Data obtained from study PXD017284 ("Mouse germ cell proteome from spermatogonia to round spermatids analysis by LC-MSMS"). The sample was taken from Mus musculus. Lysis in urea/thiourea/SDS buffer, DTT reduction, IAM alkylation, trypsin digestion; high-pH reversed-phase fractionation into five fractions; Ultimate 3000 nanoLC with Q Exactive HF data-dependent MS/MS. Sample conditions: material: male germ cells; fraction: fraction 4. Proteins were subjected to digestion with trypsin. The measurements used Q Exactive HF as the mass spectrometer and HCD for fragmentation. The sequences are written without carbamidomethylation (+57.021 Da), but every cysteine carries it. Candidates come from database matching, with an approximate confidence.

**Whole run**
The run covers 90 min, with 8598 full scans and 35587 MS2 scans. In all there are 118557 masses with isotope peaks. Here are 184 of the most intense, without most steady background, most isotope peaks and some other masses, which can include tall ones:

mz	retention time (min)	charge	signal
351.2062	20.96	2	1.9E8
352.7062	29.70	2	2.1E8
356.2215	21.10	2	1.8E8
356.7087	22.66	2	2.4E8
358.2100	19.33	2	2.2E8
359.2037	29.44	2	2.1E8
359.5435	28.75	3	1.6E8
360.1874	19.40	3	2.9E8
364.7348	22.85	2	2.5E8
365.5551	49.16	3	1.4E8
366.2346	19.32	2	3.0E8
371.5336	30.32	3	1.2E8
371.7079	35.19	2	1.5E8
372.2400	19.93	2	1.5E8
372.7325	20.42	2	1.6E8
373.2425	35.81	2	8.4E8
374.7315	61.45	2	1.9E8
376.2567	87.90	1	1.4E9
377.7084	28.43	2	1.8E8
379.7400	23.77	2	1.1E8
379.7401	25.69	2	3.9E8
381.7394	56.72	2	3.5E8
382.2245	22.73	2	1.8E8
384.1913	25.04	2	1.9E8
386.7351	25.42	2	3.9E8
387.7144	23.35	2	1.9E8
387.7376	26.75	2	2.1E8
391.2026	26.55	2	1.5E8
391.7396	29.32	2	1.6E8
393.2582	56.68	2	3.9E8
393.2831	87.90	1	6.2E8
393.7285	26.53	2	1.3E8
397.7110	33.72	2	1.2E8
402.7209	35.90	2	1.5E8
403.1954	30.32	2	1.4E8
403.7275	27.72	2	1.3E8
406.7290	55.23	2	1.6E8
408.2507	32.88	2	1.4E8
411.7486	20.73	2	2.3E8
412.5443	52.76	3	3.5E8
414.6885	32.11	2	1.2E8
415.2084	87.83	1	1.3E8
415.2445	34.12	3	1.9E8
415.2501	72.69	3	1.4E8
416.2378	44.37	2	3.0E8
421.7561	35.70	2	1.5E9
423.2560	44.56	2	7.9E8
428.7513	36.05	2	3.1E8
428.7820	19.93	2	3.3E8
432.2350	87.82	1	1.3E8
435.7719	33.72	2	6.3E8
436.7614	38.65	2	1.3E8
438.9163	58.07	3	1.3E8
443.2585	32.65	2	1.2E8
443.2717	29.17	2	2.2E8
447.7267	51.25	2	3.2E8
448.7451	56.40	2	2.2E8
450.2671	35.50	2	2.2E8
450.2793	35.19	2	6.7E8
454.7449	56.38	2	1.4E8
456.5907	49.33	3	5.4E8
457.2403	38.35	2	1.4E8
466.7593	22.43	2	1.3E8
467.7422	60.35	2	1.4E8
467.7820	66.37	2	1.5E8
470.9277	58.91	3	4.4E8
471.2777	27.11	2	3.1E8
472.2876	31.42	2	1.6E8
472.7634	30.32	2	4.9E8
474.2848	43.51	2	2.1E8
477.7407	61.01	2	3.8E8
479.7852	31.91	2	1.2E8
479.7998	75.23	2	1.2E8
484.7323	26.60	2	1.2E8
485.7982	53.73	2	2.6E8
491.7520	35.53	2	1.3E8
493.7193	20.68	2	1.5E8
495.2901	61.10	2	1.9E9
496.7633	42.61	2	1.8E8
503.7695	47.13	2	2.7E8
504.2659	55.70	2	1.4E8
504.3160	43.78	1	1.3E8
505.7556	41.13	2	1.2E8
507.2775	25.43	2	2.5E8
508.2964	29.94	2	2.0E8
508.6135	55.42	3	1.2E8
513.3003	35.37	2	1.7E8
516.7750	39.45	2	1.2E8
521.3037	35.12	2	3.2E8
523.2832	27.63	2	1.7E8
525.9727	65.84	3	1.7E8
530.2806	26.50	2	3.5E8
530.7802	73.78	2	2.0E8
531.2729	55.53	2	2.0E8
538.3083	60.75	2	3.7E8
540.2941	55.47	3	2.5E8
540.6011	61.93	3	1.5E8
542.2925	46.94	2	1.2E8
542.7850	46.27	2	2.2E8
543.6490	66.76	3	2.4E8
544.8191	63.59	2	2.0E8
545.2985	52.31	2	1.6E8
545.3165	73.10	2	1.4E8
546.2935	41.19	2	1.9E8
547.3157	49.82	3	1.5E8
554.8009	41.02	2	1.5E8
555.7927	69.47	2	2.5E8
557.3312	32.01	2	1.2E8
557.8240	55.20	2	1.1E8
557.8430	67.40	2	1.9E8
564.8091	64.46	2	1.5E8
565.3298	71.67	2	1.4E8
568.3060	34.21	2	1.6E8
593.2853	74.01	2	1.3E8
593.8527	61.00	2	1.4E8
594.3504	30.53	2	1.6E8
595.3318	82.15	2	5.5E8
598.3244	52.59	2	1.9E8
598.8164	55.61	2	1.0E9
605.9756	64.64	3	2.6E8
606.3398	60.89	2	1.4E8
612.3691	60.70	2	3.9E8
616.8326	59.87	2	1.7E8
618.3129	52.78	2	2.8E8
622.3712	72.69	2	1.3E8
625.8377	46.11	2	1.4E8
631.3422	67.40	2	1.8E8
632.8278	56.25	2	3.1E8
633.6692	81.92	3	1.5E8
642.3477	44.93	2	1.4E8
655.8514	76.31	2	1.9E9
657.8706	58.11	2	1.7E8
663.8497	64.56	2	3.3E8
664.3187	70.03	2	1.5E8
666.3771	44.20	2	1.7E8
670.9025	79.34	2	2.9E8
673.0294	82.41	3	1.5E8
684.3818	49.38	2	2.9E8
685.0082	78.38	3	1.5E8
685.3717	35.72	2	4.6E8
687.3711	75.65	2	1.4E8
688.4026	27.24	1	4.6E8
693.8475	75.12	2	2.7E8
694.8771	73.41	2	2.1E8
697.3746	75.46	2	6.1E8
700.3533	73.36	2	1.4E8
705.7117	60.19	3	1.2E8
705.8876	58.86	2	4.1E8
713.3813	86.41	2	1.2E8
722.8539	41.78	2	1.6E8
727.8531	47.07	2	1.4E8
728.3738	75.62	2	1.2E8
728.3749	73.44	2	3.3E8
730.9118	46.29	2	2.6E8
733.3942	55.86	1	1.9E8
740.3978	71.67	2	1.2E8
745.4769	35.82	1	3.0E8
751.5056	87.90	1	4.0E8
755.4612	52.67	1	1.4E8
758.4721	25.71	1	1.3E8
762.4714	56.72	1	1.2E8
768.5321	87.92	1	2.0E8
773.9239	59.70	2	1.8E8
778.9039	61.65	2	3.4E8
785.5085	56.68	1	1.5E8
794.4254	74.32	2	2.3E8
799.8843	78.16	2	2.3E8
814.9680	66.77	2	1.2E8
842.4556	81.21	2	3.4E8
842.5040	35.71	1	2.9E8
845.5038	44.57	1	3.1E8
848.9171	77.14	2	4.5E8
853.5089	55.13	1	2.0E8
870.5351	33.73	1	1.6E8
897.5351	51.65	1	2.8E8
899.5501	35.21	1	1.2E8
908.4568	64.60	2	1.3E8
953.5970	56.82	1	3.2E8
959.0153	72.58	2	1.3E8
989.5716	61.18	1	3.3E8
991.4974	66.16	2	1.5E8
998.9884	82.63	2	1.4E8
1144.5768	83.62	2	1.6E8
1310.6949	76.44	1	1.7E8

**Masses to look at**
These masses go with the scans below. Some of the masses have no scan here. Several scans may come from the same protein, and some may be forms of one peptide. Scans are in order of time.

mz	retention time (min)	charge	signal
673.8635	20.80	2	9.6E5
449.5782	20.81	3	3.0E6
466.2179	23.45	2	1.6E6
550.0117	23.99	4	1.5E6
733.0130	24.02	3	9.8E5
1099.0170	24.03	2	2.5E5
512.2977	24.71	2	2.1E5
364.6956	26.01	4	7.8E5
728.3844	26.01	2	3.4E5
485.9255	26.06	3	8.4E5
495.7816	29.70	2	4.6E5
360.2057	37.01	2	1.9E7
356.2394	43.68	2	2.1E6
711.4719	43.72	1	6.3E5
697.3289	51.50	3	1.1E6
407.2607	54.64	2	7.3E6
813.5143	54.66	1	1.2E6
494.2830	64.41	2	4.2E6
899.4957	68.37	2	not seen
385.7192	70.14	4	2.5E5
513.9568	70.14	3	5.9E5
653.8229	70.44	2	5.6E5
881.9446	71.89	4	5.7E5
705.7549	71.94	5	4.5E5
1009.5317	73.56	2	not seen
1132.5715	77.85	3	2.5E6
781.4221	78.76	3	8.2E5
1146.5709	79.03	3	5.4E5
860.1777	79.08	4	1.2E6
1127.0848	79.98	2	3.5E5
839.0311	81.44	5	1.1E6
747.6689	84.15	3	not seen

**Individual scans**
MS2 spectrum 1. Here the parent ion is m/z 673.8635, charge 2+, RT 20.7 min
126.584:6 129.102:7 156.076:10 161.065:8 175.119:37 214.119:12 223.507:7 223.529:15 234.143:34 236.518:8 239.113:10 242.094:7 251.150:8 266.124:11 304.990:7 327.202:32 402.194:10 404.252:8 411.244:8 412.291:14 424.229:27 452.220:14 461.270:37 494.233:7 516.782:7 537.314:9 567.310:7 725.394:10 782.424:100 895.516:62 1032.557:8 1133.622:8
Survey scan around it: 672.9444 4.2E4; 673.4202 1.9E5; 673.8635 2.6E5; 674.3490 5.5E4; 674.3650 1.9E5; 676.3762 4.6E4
ID: VNTHLGSVQHVR
Assignment confidence: confident, 99%
Fragment matches: [(175.119, "y1+"), (214.119, "b2+"), (239.113, "internal-TH"), (251.150, "internal-HL"), (266.124, "internal-QH"), (411.244, "y3+"), (424.229, "a4+"), (452.220, "b4+"), (516.782, "y9++"), (567.310, "y10++"), (725.394, "y6+"), (782.424, "y7+"), (895.516, "y8+"), (1032.557, "y9+"), (1133.622, "y10+")]

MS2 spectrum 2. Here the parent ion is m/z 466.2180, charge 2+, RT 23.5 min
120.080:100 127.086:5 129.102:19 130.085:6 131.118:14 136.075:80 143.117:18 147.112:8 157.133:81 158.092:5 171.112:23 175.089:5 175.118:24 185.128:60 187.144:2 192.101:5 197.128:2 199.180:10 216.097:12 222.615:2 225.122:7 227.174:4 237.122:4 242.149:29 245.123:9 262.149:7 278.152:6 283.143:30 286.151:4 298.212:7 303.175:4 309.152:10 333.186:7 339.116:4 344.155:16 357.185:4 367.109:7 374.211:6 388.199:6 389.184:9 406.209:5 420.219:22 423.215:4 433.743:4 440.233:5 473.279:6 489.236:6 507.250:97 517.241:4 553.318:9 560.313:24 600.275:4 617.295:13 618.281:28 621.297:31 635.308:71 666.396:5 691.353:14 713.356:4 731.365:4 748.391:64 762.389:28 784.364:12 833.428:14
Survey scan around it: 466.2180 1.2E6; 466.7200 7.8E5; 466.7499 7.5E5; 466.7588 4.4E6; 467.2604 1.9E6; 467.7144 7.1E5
ID: FYSQQMK
Assignment confidence: confident, 99%
Fragment matches: [(120.080, "Imm-F"), (129.102, "y1-H2O+"), (130.085, "y1-NH3+"), (136.075, "Imm-Y"), (147.112, "y1+"), (278.152, "y2+"), (283.143, "a2+"), (344.155, "internal-SQQ"), (388.199, "y3-H2O+"), (389.184, "y3-NH3+"), (406.209, "y3+"), (517.241, "y4-NH3+"), (621.297, "y5+"), (784.364, "y6+")]
Probable second peptide in the scan: VAAMSVAQR (2+), giving b2+ 171.112, y1+ 175.118, b3+ 242.149, y2+ 303.175, y3+ 374.211, y4+ 473.279, y5+ 560.313, y6+ 691.353, y7+ 762.389, y8+ 833.428

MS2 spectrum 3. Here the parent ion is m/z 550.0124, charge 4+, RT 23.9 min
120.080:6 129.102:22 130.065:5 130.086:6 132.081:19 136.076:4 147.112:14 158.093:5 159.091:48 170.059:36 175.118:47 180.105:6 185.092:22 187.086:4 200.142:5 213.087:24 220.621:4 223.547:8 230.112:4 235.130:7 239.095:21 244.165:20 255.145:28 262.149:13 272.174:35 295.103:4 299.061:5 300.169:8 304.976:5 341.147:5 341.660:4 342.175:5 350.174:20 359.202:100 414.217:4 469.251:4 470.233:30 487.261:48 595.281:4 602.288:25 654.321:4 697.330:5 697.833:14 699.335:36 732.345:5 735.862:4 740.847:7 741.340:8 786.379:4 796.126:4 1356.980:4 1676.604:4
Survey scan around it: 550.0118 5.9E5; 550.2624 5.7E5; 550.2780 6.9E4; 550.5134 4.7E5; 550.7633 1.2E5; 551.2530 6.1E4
ID: WLNSHSGRPSTTSSPDQPSR
Assignment confidence: fairly confident, 90%
Fragment matches: [(158.093, "y1-NH3+"), (159.091, "Imm-W"), (175.118, "y1+"), (180.105, "y3++"), (185.092, "internal-PS"), (213.087, "internal-PD"), (235.130, "y4-H2O++"), (262.149, "y2+"), (272.174, "a2+"), (300.169, "b2+"), (341.147, "internal-PDQ"), (341.660, "y6-NH3++"), (342.175, "y3-NH3+"), (350.174, "y6++"), (359.202, "y3+"), (414.217, "b3+"), (469.251, "y4-H2O+"), (470.233, "y4-NH3+"), (487.261, "y4+"), (595.281, "y17+++"), (602.288, "y5+"), (697.330, "b13-H2O++"), (699.335, "y6+"), (740.847, "b14-H2O++"), (741.340, "b14-NH3++"), (786.379, "y7+")]

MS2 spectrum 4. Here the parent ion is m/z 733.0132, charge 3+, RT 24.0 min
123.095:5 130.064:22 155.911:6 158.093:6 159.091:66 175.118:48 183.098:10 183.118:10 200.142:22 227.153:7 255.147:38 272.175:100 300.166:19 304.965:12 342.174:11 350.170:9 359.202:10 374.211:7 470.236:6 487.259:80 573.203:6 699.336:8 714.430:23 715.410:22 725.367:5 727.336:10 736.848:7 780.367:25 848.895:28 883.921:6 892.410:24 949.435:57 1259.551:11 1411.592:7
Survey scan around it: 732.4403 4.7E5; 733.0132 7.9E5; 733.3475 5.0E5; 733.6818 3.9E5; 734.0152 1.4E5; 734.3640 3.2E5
Same neutral mass as scan 3, at another charge and at about the same time. The peaks in common include that scan's b2+, y1+, y3+, y4+, y6+ and y6++.
ID: WLNSHSGRPSTTSSPDQPSR
Assignment confidence: fairly confident, 90%
Fragment matches: [(158.093, "y1-NH3+"), (159.091, "Imm-W"), (175.118, "y1+"), (272.175, "a2+"), (300.166, "b2+"), (342.174, "y3-NH3+"), (350.170, "y6++"), (359.202, "y3+"), (470.236, "y4-NH3+"), (487.259, "y4+"), (699.336, "y6+"), (727.336, "prec-NH3+++"), (736.848, "y14++"), (780.367, "y15++"), (848.895, "y16++"), (892.410, "y17++"), (949.435, "y18++")]

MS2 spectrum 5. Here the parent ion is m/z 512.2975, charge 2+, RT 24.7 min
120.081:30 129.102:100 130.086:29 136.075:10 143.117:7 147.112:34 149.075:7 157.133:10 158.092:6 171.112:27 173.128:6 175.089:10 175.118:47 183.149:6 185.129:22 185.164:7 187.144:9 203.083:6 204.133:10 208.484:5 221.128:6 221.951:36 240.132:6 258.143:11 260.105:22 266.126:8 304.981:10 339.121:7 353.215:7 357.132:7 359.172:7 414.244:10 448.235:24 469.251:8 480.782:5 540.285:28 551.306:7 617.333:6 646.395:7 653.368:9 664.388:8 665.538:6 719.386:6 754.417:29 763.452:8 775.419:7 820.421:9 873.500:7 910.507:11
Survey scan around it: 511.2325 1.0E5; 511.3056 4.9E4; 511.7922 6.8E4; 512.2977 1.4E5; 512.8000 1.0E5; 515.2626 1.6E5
ID: IGVTLAGHQK
Assignment confidence: confident, 99%
Fragment matches: [(129.102, "y1-H2O+"), (130.086, "y1-NH3+"), (143.117, "a2+"), (147.112, "y1+"), (171.112, "b2+"), (258.143, "y2-NH3+"), (266.126, "internal-AGH"), (353.215, "b4-H2O+"), (469.251, "y4+"), (540.285, "y5+"), (653.368, "y6+"), (754.417, "y7+"), (910.507, "y9+")]

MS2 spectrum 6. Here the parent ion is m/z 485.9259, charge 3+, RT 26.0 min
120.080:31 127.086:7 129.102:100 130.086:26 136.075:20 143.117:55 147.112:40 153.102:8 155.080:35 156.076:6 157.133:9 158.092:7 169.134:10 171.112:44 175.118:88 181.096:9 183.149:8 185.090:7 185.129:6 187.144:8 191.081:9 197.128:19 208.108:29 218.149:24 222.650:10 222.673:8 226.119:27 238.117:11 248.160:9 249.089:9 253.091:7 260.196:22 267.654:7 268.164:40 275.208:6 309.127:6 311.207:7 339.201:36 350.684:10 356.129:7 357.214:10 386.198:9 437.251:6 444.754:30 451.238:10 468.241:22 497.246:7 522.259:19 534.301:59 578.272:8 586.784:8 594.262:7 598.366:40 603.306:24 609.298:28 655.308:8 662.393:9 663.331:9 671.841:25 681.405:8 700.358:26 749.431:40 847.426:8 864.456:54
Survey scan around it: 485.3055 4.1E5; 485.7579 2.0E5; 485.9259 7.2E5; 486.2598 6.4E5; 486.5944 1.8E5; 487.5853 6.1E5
ID: IGIGNHN(+0.98)SKPVYR
Assignment confidence: confident, 99%
Fragment matches: [(136.075, "Imm-Y"), (143.117, "a2+"), (153.102, "b2-H2O+"), (158.092, "y1-NH3+"), (171.112, "b2+"), (175.118, "y1+"), (267.654, "y4++"), (309.127, "internal-GNH"), (437.251, "y3+"), (534.301, "y4+"), (578.272, "y10-NH3++"), (586.784, "y10++"), (662.393, "y5+"), (663.331, "y12-NH3++"), (671.841, "y12++"), (749.431, "y6+"), (847.426, "y7-NH3+"), (864.456, "y7+")]

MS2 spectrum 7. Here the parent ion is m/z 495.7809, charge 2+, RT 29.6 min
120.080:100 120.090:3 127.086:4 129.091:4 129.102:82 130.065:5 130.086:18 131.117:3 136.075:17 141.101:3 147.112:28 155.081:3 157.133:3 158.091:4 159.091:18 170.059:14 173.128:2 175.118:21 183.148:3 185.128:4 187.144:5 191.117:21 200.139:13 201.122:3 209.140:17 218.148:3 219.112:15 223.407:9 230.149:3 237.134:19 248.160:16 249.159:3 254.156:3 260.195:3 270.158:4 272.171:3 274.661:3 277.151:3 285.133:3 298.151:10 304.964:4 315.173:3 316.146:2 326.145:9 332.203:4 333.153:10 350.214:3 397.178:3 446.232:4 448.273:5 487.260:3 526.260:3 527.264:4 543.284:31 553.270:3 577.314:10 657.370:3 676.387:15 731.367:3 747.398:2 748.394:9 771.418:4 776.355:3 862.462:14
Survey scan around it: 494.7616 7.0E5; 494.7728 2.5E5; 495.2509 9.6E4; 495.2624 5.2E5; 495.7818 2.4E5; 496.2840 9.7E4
ID: KWVESITK
Assignment confidence: confident, 99%
Fragment matches: [(129.102, "y1-H2O+"), (130.086, "y1-NH3+"), (147.112, "y1+"), (159.091, "Imm-W"), (230.149, "y2-H2O+"), (248.160, "y2+"), (298.151, "b2-NH3+"), (316.146, "internal-VES"), (448.273, "y4+"), (487.260, "prec-NH3++"), (526.260, "b4-NH3+"), (543.284, "b4+"), (577.314, "y5+"), (676.387, "y6+"), (862.462, "y7+")]

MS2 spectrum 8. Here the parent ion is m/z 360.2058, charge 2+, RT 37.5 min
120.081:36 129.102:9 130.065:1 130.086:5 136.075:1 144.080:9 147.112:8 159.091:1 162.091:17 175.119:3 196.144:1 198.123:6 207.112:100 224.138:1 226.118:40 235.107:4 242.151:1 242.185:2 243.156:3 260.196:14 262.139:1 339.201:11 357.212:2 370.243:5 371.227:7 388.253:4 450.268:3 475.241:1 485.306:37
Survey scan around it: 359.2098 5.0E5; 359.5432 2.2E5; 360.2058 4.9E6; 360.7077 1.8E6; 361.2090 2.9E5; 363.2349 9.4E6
ID: unidentified

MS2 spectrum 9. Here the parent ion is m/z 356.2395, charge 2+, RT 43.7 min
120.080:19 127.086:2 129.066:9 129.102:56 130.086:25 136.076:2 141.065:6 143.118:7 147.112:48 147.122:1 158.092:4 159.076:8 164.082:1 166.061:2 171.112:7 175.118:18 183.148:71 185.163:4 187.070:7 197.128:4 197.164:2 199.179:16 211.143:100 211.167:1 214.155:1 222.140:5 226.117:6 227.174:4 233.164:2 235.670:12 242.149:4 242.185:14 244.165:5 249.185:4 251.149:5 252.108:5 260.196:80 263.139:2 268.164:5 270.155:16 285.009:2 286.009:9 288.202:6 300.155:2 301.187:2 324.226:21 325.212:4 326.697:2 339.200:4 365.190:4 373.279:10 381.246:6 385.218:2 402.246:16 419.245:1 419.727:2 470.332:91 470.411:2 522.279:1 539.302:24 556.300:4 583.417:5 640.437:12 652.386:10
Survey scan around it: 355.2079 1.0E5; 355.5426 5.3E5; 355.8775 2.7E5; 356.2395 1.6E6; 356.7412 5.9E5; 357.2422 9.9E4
ID: AGIPIIK
Assignment confidence: confident, 99%
Fragment matches: [(129.066, "b2+"), (129.102, "y1-H2O+"), (130.086, "y1-NH3+"), (147.112, "y1+"), (214.155, "a3+"), (235.670, "y4++"), (242.149, "b3+"), (242.185, "y2-H2O+"), (260.196, "y2+"), (268.164, "internal-GIP"), (324.226, "internal-IPI"), (339.200, "b4+"), (373.279, "y3+"), (381.246, "internal-GIPI"), (470.332, "y4+"), (583.417, "y5+"), (640.437, "y6+")]

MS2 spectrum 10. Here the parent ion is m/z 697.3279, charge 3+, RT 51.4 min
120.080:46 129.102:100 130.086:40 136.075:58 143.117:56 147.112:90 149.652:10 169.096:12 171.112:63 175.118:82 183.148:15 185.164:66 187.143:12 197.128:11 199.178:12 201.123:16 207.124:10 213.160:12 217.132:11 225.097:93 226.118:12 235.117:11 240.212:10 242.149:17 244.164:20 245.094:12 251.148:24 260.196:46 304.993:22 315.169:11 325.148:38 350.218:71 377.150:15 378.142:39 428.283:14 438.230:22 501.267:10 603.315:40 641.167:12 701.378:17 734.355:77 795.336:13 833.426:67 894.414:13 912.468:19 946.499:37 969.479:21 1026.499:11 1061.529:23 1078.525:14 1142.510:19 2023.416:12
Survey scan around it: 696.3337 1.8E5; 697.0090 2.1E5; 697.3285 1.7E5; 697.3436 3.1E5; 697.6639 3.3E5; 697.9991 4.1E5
ID: not identified

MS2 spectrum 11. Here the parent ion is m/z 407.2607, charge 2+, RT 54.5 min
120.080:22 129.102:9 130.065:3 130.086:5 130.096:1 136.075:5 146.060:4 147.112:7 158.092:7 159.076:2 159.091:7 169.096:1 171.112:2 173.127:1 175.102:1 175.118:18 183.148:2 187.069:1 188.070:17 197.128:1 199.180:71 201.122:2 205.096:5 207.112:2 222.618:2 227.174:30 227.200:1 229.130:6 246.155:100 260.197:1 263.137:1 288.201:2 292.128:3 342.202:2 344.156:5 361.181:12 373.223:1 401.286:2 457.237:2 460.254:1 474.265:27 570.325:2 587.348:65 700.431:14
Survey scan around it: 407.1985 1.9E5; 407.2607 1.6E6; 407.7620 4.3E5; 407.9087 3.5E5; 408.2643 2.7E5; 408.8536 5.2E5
ID: LLILDAR
Assignment confidence: confident, 99%
Fragment matches: [(158.092, "y1-NH3+"), (159.076, "internal-DA-CO"), (175.118, "y1+"), (187.069, "internal-DA"), (199.180, "a2+"), (227.174, "b2+"), (229.130, "y2-NH3+"), (246.155, "y2+"), (342.202, "internal-ILD"), (344.156, "y3-NH3+"), (361.181, "y3+"), (457.237, "y4-NH3+"), (474.265, "y4+"), (570.325, "y5-NH3+"), (587.348, "y5+"), (700.431, "y6+")]

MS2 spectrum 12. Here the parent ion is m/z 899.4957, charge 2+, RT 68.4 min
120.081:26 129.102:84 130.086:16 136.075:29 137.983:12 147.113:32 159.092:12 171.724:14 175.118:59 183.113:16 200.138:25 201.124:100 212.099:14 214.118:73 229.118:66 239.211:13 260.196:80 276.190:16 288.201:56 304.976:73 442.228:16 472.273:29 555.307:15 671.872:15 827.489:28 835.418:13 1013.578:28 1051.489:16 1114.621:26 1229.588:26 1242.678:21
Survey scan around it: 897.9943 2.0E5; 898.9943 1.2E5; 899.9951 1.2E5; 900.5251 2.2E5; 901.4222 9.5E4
ID: EVVNIQTWINKPDIK via the M+1 peak
Assignment confidence: confident, 99%
Fragment matches: [(129.102, "y1-H2O+"), (130.086, "y1-NH3+"), (147.113, "y1+"), (159.092, "Imm-W"), (201.124, "a2+"), (214.118, "internal-VN"), (229.118, "b2+"), (260.196, "y2+"), (442.228, "b4+"), (472.273, "y4+"), (555.307, "b5+"), (827.489, "y7+"), (1013.578, "y8+"), (1114.621, "y9+"), (1242.678, "y10+")]

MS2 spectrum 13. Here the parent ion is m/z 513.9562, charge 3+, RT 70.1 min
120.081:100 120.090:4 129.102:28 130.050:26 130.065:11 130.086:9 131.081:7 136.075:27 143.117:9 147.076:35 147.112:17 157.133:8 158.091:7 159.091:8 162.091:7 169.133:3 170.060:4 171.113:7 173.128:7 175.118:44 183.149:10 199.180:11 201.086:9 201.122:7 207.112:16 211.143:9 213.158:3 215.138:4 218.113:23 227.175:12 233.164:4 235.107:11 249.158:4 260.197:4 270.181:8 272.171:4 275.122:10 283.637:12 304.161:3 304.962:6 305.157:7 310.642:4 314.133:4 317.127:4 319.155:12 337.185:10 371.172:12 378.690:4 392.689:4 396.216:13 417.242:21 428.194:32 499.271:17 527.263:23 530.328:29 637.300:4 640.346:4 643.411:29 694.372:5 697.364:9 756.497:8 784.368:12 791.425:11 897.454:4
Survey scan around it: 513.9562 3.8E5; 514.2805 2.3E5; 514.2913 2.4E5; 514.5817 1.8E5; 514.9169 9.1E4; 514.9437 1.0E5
ID: KGDAHGAFLLLLER
Assignment confidence: confident, 99%
Fragment matches: [(120.081, "Imm-F"), (158.091, "y1-NH3+"), (175.118, "y1+"), (275.122, "b6-NH3++"), (283.637, "b6++"), (304.161, "y2+"), (310.642, "b7-NH3++"), (319.155, "b7++"), (392.689, "b8++"), (417.242, "y3+"), (530.328, "y4+"), (637.300, "b7+"), (643.411, "y5+"), (756.497, "y6+"), (784.368, "b8+"), (897.454, "b9+")]

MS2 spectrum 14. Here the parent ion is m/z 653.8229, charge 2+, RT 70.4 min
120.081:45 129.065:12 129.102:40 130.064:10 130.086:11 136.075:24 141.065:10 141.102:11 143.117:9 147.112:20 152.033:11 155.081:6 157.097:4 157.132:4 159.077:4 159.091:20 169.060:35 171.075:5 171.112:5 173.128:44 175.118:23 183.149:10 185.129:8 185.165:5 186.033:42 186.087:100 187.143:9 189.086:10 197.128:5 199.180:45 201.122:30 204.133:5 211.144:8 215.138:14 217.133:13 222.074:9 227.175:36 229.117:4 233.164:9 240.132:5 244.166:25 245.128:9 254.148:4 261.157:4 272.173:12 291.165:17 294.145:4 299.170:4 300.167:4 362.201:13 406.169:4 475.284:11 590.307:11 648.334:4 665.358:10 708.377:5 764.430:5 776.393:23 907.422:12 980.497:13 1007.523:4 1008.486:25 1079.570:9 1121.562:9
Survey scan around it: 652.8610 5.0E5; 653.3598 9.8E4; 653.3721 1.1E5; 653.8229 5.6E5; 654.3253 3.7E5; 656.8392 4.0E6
ID: GQITMWDLASGK
Assignment confidence: confident, 99%
Fragment matches: [(129.102, "y1-H2O+"), (130.086, "y1-NH3+"), (147.112, "y1+"), (159.091, "Imm-W"), (169.060, "b2-NH3+"), (186.087, "b2+"), (204.133, "y2+"), (291.165, "y3+"), (299.170, "b3+"), (362.201, "y4+"), (475.284, "y5+"), (590.307, "y6+"), (776.393, "y7+"), (907.422, "y8+"), (1008.486, "y9+"), (1121.562, "y10+")]

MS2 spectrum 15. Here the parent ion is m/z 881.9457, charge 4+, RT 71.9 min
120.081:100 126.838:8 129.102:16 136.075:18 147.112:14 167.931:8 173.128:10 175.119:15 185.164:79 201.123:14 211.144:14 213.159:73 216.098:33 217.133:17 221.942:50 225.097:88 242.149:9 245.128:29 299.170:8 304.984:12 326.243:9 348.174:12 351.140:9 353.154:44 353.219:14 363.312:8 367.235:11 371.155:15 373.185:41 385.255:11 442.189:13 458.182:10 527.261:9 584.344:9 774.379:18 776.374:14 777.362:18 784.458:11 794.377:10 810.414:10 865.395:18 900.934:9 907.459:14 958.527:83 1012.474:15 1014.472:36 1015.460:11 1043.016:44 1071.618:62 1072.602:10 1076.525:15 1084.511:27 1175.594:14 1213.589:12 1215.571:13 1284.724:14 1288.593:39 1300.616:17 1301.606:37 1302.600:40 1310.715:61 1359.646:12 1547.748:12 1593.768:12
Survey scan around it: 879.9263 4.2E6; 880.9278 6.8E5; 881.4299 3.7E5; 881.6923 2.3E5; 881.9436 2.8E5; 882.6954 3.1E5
ID: SHQGPSLSLFSQGIPEHQDGHNVLSSSLQAPLR via the M+1 peak
Assignment confidence: fairly confident, 90%
Fragment matches: [(120.081, "Imm-F"), (175.119, "y1+"), (225.097, "b2+"), (299.170, "internal-QGI"), (353.154, "b3+"), (385.255, "y3+"), (584.344, "y5+"), (776.374, "b8-H2O+"), (784.458, "y7+"), (794.377, "b8+"), (907.459, "b9+"), (958.527, "y9+"), (1014.472, "b19-H2O++"), (1043.016, "y19++"), (1071.618, "y10+"), (1284.724, "y12+")]

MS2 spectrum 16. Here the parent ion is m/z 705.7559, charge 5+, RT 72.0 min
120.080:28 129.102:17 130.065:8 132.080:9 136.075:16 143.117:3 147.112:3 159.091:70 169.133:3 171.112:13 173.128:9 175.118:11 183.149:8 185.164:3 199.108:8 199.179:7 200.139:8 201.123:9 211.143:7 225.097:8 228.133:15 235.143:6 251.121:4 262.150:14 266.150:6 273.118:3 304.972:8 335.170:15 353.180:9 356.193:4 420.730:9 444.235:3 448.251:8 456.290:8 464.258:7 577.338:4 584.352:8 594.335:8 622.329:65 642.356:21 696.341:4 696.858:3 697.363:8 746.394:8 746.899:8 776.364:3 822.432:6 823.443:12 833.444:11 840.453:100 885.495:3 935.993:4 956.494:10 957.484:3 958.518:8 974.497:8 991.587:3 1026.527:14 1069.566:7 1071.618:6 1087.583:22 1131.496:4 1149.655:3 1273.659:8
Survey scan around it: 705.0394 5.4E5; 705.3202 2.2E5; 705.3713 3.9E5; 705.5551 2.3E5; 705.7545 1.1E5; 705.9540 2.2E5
ID: SHQGPSLSLFSQGIPEHQDGHNVLSSSLQAPLR via the M+1 peak
Assignment confidence: tentative, 60%
Fragment matches: [(120.080, "Imm-F"), (175.118, "y1+"), (225.097, "b2+"), (456.290, "y4+"), (577.338, "y11-NH3++"), (584.352, "y5+"), (776.364, "b8-H2O+"), (958.518, "y9+"), (1071.618, "y10+")]

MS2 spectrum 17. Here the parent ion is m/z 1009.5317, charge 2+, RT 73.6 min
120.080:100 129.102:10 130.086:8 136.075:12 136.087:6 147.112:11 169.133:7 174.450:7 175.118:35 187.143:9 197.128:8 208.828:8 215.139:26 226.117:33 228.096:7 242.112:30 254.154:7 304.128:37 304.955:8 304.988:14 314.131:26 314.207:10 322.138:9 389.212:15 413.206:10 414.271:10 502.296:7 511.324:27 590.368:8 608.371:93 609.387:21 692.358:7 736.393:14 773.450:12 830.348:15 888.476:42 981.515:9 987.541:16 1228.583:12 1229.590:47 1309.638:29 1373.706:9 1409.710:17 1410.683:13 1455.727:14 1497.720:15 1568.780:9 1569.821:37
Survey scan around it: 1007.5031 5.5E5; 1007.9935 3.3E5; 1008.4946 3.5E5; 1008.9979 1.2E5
ID: TPDVFSSSPLHLQPPPLGK via the M+1 peak
Assignment confidence: leaning, 65%
Other possibilities: TPDVFSSSPLHLQ(+0.98)PPPLGK (doubtful, 10%)
The 1 Da shift has two readings: isotope or deamidation.
Fragment matches, taking the likeliest candidate: [(120.080, "Imm-F"), (129.102, "y1-H2O+"), (130.086, "y1-NH3+"), (147.112, "y1+"), (304.128, "internal-FSS-H2O"), (314.131, "b3+"), (322.138, "internal-FSS"), (413.206, "b4+"), (414.271, "y4+"), (511.324, "y5+"), (608.371, "y6+"), (1409.710, "b13+")]

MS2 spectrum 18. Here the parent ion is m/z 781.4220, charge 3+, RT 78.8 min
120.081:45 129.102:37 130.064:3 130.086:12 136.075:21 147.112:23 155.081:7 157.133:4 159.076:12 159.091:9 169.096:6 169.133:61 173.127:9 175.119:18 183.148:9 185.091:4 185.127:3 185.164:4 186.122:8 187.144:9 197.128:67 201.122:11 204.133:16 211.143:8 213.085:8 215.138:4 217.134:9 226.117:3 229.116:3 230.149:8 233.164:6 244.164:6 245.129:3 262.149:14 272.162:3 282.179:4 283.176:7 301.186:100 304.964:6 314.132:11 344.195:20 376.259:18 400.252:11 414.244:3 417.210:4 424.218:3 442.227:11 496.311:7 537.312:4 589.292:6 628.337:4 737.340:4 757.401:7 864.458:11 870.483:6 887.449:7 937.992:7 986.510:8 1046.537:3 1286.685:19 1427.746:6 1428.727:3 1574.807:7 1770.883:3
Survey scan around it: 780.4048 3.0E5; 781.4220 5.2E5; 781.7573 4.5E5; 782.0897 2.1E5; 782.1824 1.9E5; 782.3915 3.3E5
ID: TGIPVFPDTKPYGVLDLEVPGK
Assignment confidence: confident, 99%
Fragment matches: [(120.081, "Imm-F"), (129.102, "y1-H2O+"), (130.086, "y1-NH3+"), (136.075, "Imm-Y"), (147.112, "y1+"), (159.076, "b2+"), (186.122, "y2-H2O+"), (204.133, "y2+"), (244.164, "a3+"), (272.162, "b3+"), (283.176, "y3-H2O+"), (301.186, "y3+"), (314.132, "internal-PDT"), (344.195, "internal-PVF"), (400.252, "y4+"), (417.210, "internal-PYGV"), (442.227, "internal-PDTK"), (757.401, "y7+"), (864.458, "y16++"), (870.483, "y8+"), (937.992, "y17++"), (1286.685, "y12+")]

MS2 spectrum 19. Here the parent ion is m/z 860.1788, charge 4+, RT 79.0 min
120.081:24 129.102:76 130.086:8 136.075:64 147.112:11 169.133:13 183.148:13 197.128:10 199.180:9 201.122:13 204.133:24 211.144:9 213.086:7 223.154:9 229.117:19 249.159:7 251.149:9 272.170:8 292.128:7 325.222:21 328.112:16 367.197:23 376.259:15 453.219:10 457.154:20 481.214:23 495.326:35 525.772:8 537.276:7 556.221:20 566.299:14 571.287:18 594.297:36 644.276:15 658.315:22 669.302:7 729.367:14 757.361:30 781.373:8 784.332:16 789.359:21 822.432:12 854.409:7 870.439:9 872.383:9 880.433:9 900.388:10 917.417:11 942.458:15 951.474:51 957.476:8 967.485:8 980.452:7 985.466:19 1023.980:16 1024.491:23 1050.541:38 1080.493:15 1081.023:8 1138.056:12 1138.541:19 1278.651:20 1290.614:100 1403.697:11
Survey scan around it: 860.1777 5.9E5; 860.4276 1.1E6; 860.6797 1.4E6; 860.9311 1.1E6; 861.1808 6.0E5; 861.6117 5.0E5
ID: GLKPVPDDEVIDLYGGTQHIPLYQMSGFYGK
Assignment confidence: confident, 99%
Fragment matches: [(120.081, "Imm-F"), (129.102, "y1-H2O+"), (130.086, "y1-NH3+"), (136.075, "Imm-Y"), (147.112, "y1+"), (169.133, "internal-PV-CO"), (183.148, "internal-IP-CO"), (197.128, "internal-PV"), (201.122, "internal-EV-CO"), (204.133, "y2+"), (211.144, "internal-IP"), (213.086, "internal-PD"), (223.154, "internal-HI-CO"), (229.117, "internal-EV"), (251.149, "internal-HI"), (292.128, "internal-YQ"), (325.222, "internal-KPV"), (328.112, "internal-PDD"), (367.197, "y3+"), (457.154, "internal-PDDE"), (495.326, "b5+"), (525.772, "b10++"), (556.221, "internal-PDDEV"), (571.287, "y5+"), (658.315, "y6+"), (669.302, "internal-PDDEVI"), (789.359, "y7+"), (822.432, "b8+"), (900.388, "y8-NH3+"), (917.417, "y8+"), (942.458, "y17++"), (951.474, "b9+"), (1023.980, "y18++"), (1024.491, "b28+++"), (1050.541, "b10+"), (1080.493, "y9+"), (1138.056, "y20++"), (1278.651, "b12+"), (1290.614, "y11+"), (1403.697, "y12+")]

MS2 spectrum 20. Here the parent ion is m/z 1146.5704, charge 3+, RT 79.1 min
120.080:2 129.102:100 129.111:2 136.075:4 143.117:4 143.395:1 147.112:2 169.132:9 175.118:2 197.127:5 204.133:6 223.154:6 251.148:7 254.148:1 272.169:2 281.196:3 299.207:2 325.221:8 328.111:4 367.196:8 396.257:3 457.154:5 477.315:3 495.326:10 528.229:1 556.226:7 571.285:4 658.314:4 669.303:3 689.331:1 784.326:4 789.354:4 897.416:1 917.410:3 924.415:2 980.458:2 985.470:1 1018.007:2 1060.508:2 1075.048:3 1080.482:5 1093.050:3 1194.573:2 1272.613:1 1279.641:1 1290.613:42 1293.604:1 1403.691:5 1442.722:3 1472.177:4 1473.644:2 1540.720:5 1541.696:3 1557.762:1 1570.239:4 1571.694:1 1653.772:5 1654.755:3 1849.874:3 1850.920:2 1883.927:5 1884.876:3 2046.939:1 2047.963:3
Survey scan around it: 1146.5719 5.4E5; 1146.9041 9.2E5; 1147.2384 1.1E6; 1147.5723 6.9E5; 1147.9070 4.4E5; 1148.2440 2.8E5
Same neutral mass as scan 19, in a different charge state and at about the same time. Shared peaks include scan 19's y3+, y5+, y6+, y7+, y8+, y9+, y11+ and y12+.
ID: GLKPVPDDEVIDLYGGTQHIPLYQMSGFYGK
Assignment confidence: confident, 99%
Fragment matches: [(120.080, "Imm-F"), (129.102, "y1-H2O+"), (136.075, "Imm-Y"), (143.117, "a2+"), (147.112, "y1+"), (204.133, "y2+"), (281.196, "b3-H2O+"), (299.207, "b3+"), (325.221, "internal-KPV"), (328.111, "internal-PDD"), (367.196, "y3+"), (396.257, "b4+"), (457.154, "internal-PDDE"), (477.315, "b5-H2O+"), (495.326, "b5+"), (571.285, "y5+"), (658.314, "y6+"), (669.303, "internal-PDDEVI"), (789.354, "y7+"), (917.410, "y8+"), (1018.007, "b19++"), (1080.482, "y9+"), (1194.573, "y21++"), (1272.613, "y11-H2O+"), (1290.613, "y11+"), (1403.691, "y12+"), (1472.177, "y26++"), (1540.720, "y13+"), (1570.239, "y28++"), (1883.927, "y17+"), (2046.939, "y18+")]

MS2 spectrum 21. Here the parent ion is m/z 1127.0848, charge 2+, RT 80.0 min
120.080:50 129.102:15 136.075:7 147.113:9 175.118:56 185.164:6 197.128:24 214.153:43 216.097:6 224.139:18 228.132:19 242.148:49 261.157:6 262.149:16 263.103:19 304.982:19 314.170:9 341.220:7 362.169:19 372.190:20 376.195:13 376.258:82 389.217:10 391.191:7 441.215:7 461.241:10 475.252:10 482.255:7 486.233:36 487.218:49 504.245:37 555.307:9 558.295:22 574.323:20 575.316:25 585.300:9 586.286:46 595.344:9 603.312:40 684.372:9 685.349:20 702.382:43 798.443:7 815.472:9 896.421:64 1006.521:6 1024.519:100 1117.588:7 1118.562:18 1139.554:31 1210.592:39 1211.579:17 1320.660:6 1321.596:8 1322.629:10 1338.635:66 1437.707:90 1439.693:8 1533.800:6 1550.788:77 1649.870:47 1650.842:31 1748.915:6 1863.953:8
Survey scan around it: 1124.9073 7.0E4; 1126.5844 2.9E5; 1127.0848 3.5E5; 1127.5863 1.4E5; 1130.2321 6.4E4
ID: QLFDVVIVQADKPNFFTDR via the M+1 peak
Assignment confidence: confident, 99%
Fragment matches: [(120.080, "Imm-F"), (175.118, "y1+"), (214.153, "a2+"), (224.139, "b2-H2O+"), (228.132, "internal-VQ"), (242.148, "b2+"), (261.157, "internal-LF"), (263.103, "internal-FD"), (314.170, "internal-DVV"), (341.220, "internal-IVQ"), (362.169, "internal-FDV"), (372.190, "b3-NH3+"), (389.217, "b3+"), (391.191, "y3+"), (461.241, "internal-FDVV"), (475.252, "internal-LFDV"), (486.233, "b4-H2O+"), (487.218, "b4-NH3+"), (504.245, "b4+"), (575.316, "a5+"), (585.300, "b5-H2O+"), (586.286, "b5-NH3+"), (603.312, "b5+"), (684.372, "b6-H2O+"), (685.349, "b6-NH3+"), (702.382, "b6+"), (798.443, "b7-NH3+"), (815.472, "b7+"), (896.421, "y7+"), (1006.521, "y8-H2O+"), (1024.519, "y8+"), (1117.588, "prec-H2O++"), (1139.554, "y9+"), (1210.592, "y10+"), (1321.596, "y11-NH3+"), (1338.635, "y11+"), (1437.707, "y12+"), (1550.788, "y13+"), (1649.870, "y14+"), (1748.915, "y15+"), (1863.953, "y16+")]

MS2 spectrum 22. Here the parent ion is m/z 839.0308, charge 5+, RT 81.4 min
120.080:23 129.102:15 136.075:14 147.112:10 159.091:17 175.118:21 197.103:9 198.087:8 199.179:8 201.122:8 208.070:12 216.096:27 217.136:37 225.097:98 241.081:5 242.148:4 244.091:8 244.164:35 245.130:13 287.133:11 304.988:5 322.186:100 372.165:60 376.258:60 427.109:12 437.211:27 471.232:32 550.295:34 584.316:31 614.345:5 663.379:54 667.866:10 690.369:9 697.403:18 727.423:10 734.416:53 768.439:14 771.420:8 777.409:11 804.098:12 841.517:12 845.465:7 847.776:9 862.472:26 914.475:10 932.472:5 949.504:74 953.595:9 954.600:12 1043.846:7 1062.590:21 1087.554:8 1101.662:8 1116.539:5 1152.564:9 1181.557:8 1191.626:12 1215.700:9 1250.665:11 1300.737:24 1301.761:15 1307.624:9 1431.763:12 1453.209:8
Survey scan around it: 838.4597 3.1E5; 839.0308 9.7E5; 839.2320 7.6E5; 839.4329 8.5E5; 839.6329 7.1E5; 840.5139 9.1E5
ID: SHFVLIAGEPLREPVVQHGPFVMNTNEEISQAILDFR via the M+1 peak
Assignment confidence: fairly confident, 95%
Fragment matches: [(120.080, "Imm-F"), (175.118, "y1+"), (197.103, "a2+"), (198.087, "internal-NT-H2O"), (201.122, "internal-IS"), (216.096, "internal-NT"), (225.097, "b2+"), (242.148, "internal-IAG"), (244.091, "internal-NE"), (287.133, "internal-SQA"), (322.186, "y2+"), (372.165, "b3+"), (437.211, "y3+"), (471.232, "b4+"), (550.295, "y4+"), (584.316, "b5+"), (663.379, "y5+"), (697.403, "b6+"), (734.416, "y6+"), (768.439, "b7+"), (804.098, "b22+++"), (847.776, "b23+++"), (862.472, "y7+"), (932.472, "y8-NH3+"), (949.504, "y8+"), (1062.590, "y9+"), (1191.626, "y10+"), (1431.763, "b13-H2O+")]

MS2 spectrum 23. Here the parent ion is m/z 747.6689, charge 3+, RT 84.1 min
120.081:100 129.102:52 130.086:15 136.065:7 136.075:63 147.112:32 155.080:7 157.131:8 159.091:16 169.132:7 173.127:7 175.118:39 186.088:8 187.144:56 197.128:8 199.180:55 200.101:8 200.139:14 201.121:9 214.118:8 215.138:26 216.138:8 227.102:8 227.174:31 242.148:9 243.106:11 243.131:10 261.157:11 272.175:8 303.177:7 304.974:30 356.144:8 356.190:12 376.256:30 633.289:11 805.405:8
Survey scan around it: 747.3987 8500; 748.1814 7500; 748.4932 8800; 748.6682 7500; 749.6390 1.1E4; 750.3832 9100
ID: no confident match

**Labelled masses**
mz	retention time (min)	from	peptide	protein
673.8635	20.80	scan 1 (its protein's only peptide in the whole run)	VNTHLGSVQHVR	Nsun6 (rests on one peptide)
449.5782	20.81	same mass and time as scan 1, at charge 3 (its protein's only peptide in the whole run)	VNTHLGSVQHVR	Nsun6 (rests on one peptide)
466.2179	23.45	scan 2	FYSQQMK	Sos1
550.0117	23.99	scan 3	WLNSHSGRPSTTSSPDQPSR	Mtmr3
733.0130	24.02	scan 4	WLNSHSGRPSTTSSPDQPSR	Mtmr3
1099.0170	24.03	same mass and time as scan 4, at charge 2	WLNSHSGRPSTTSSPDQPSR	Mtmr3
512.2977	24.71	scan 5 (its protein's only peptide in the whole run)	IGVTLAGHQK	Ephb1 (or a close relative) (rests on one peptide)
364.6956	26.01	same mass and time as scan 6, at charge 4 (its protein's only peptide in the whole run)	IGIGNHN(+0.98)SKPVYR	Rtf1 (rests on one peptide)
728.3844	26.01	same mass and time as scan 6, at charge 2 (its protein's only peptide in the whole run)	IGIGNHN(+0.98)SKPVYR	Rtf1 (rests on one peptide)
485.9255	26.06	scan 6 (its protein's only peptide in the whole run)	IGIGNHN(+0.98)SKPVYR	Rtf1 (rests on one peptide)
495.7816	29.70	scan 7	KWVESITK	Sos1
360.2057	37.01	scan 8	no label	-
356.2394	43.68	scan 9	AGIPIIK	Sos1
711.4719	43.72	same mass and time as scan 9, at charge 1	AGIPIIK	Sos1
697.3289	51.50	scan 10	no label	-
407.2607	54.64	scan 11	LLILDAR	Mtmr3 (or a close relative)
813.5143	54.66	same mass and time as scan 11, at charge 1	LLILDAR	Mtmr3 (or a close relative)
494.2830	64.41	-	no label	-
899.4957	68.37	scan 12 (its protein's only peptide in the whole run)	EVVNIQTWINKPDIK via the M+1 peak	Tbc1d23 (rests on one peptide)
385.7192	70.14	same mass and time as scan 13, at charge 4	KGDAHGAFLLLLER	Vps8
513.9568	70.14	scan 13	KGDAHGAFLLLLER	Vps8
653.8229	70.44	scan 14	GQITMWDLASGK	Vps8
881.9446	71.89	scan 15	SHQGPSLSLFSQGIPEHQDGHNVLSSSLQAPLR via the M+1 peak	Mtmr3
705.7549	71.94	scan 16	SHQGPSLSLFSQGIPEHQDGHNVLSSSLQAPLR via the M+1 peak (uncertain)	Mtmr3, if the peptide is right
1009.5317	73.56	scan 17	TPDVFSSSPLHLQPPPLGK via the M+1 peak (uncertain)	Sos1, if the peptide is right
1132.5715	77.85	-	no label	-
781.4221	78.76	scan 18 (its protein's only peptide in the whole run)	TGIPVFPDTKPYGVLDLEVPGK	Kmt2d (rests on one peptide)
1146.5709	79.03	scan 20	GLKPVPDDEVIDLYGGTQHIPLYQMSGFYGK	Nt5dc2
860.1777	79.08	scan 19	GLKPVPDDEVIDLYGGTQHIPLYQMSGFYGK	Nt5dc2
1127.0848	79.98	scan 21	QLFDVVIVQADKPNFFTDR via the M+1 peak	Nt5dc2
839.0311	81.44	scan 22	SHFVLIAGEPLREPVVQHGPFVMNTNEEISQAILDFR via the M+1 peak	Pir
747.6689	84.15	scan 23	no label	-

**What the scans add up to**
- Scans 2, 7 and 9: 3 peptides of Son of sevenless homolog 1 (Sos1, Q62245). These scans cover residues 407-413, 596-602 and 728-735 of its 1319 residues. Scan 17 may belong here too.
- Scans 3, 4, 11 and 15: 3 peptides of Phosphatidylinositol-3,5-bisphosphate 3-phosphatase MTMR3 (Mtmr3, Q8K296). These scans cover residues 312-318, 750-782 and 991-1010 of its 1196 residues. 1 of the peptides could also come from a close relative. Scan 16 may belong here too.
- Scans 13 and 14: 2 peptides of Vacuolar protein sorting-associated protein 8 homolog (Vps8, Q0P5W1). These scans cover residues 219-230 and 1077-1090 of its 1427 residues.
- Scans 19, 20 and 21: 2 peptides of 5'-nucleotidase domain containing 2 (Nt5dc2, A0A2I3BR81). These scans cover residues 180-210 and 322-340 of its 553 residues.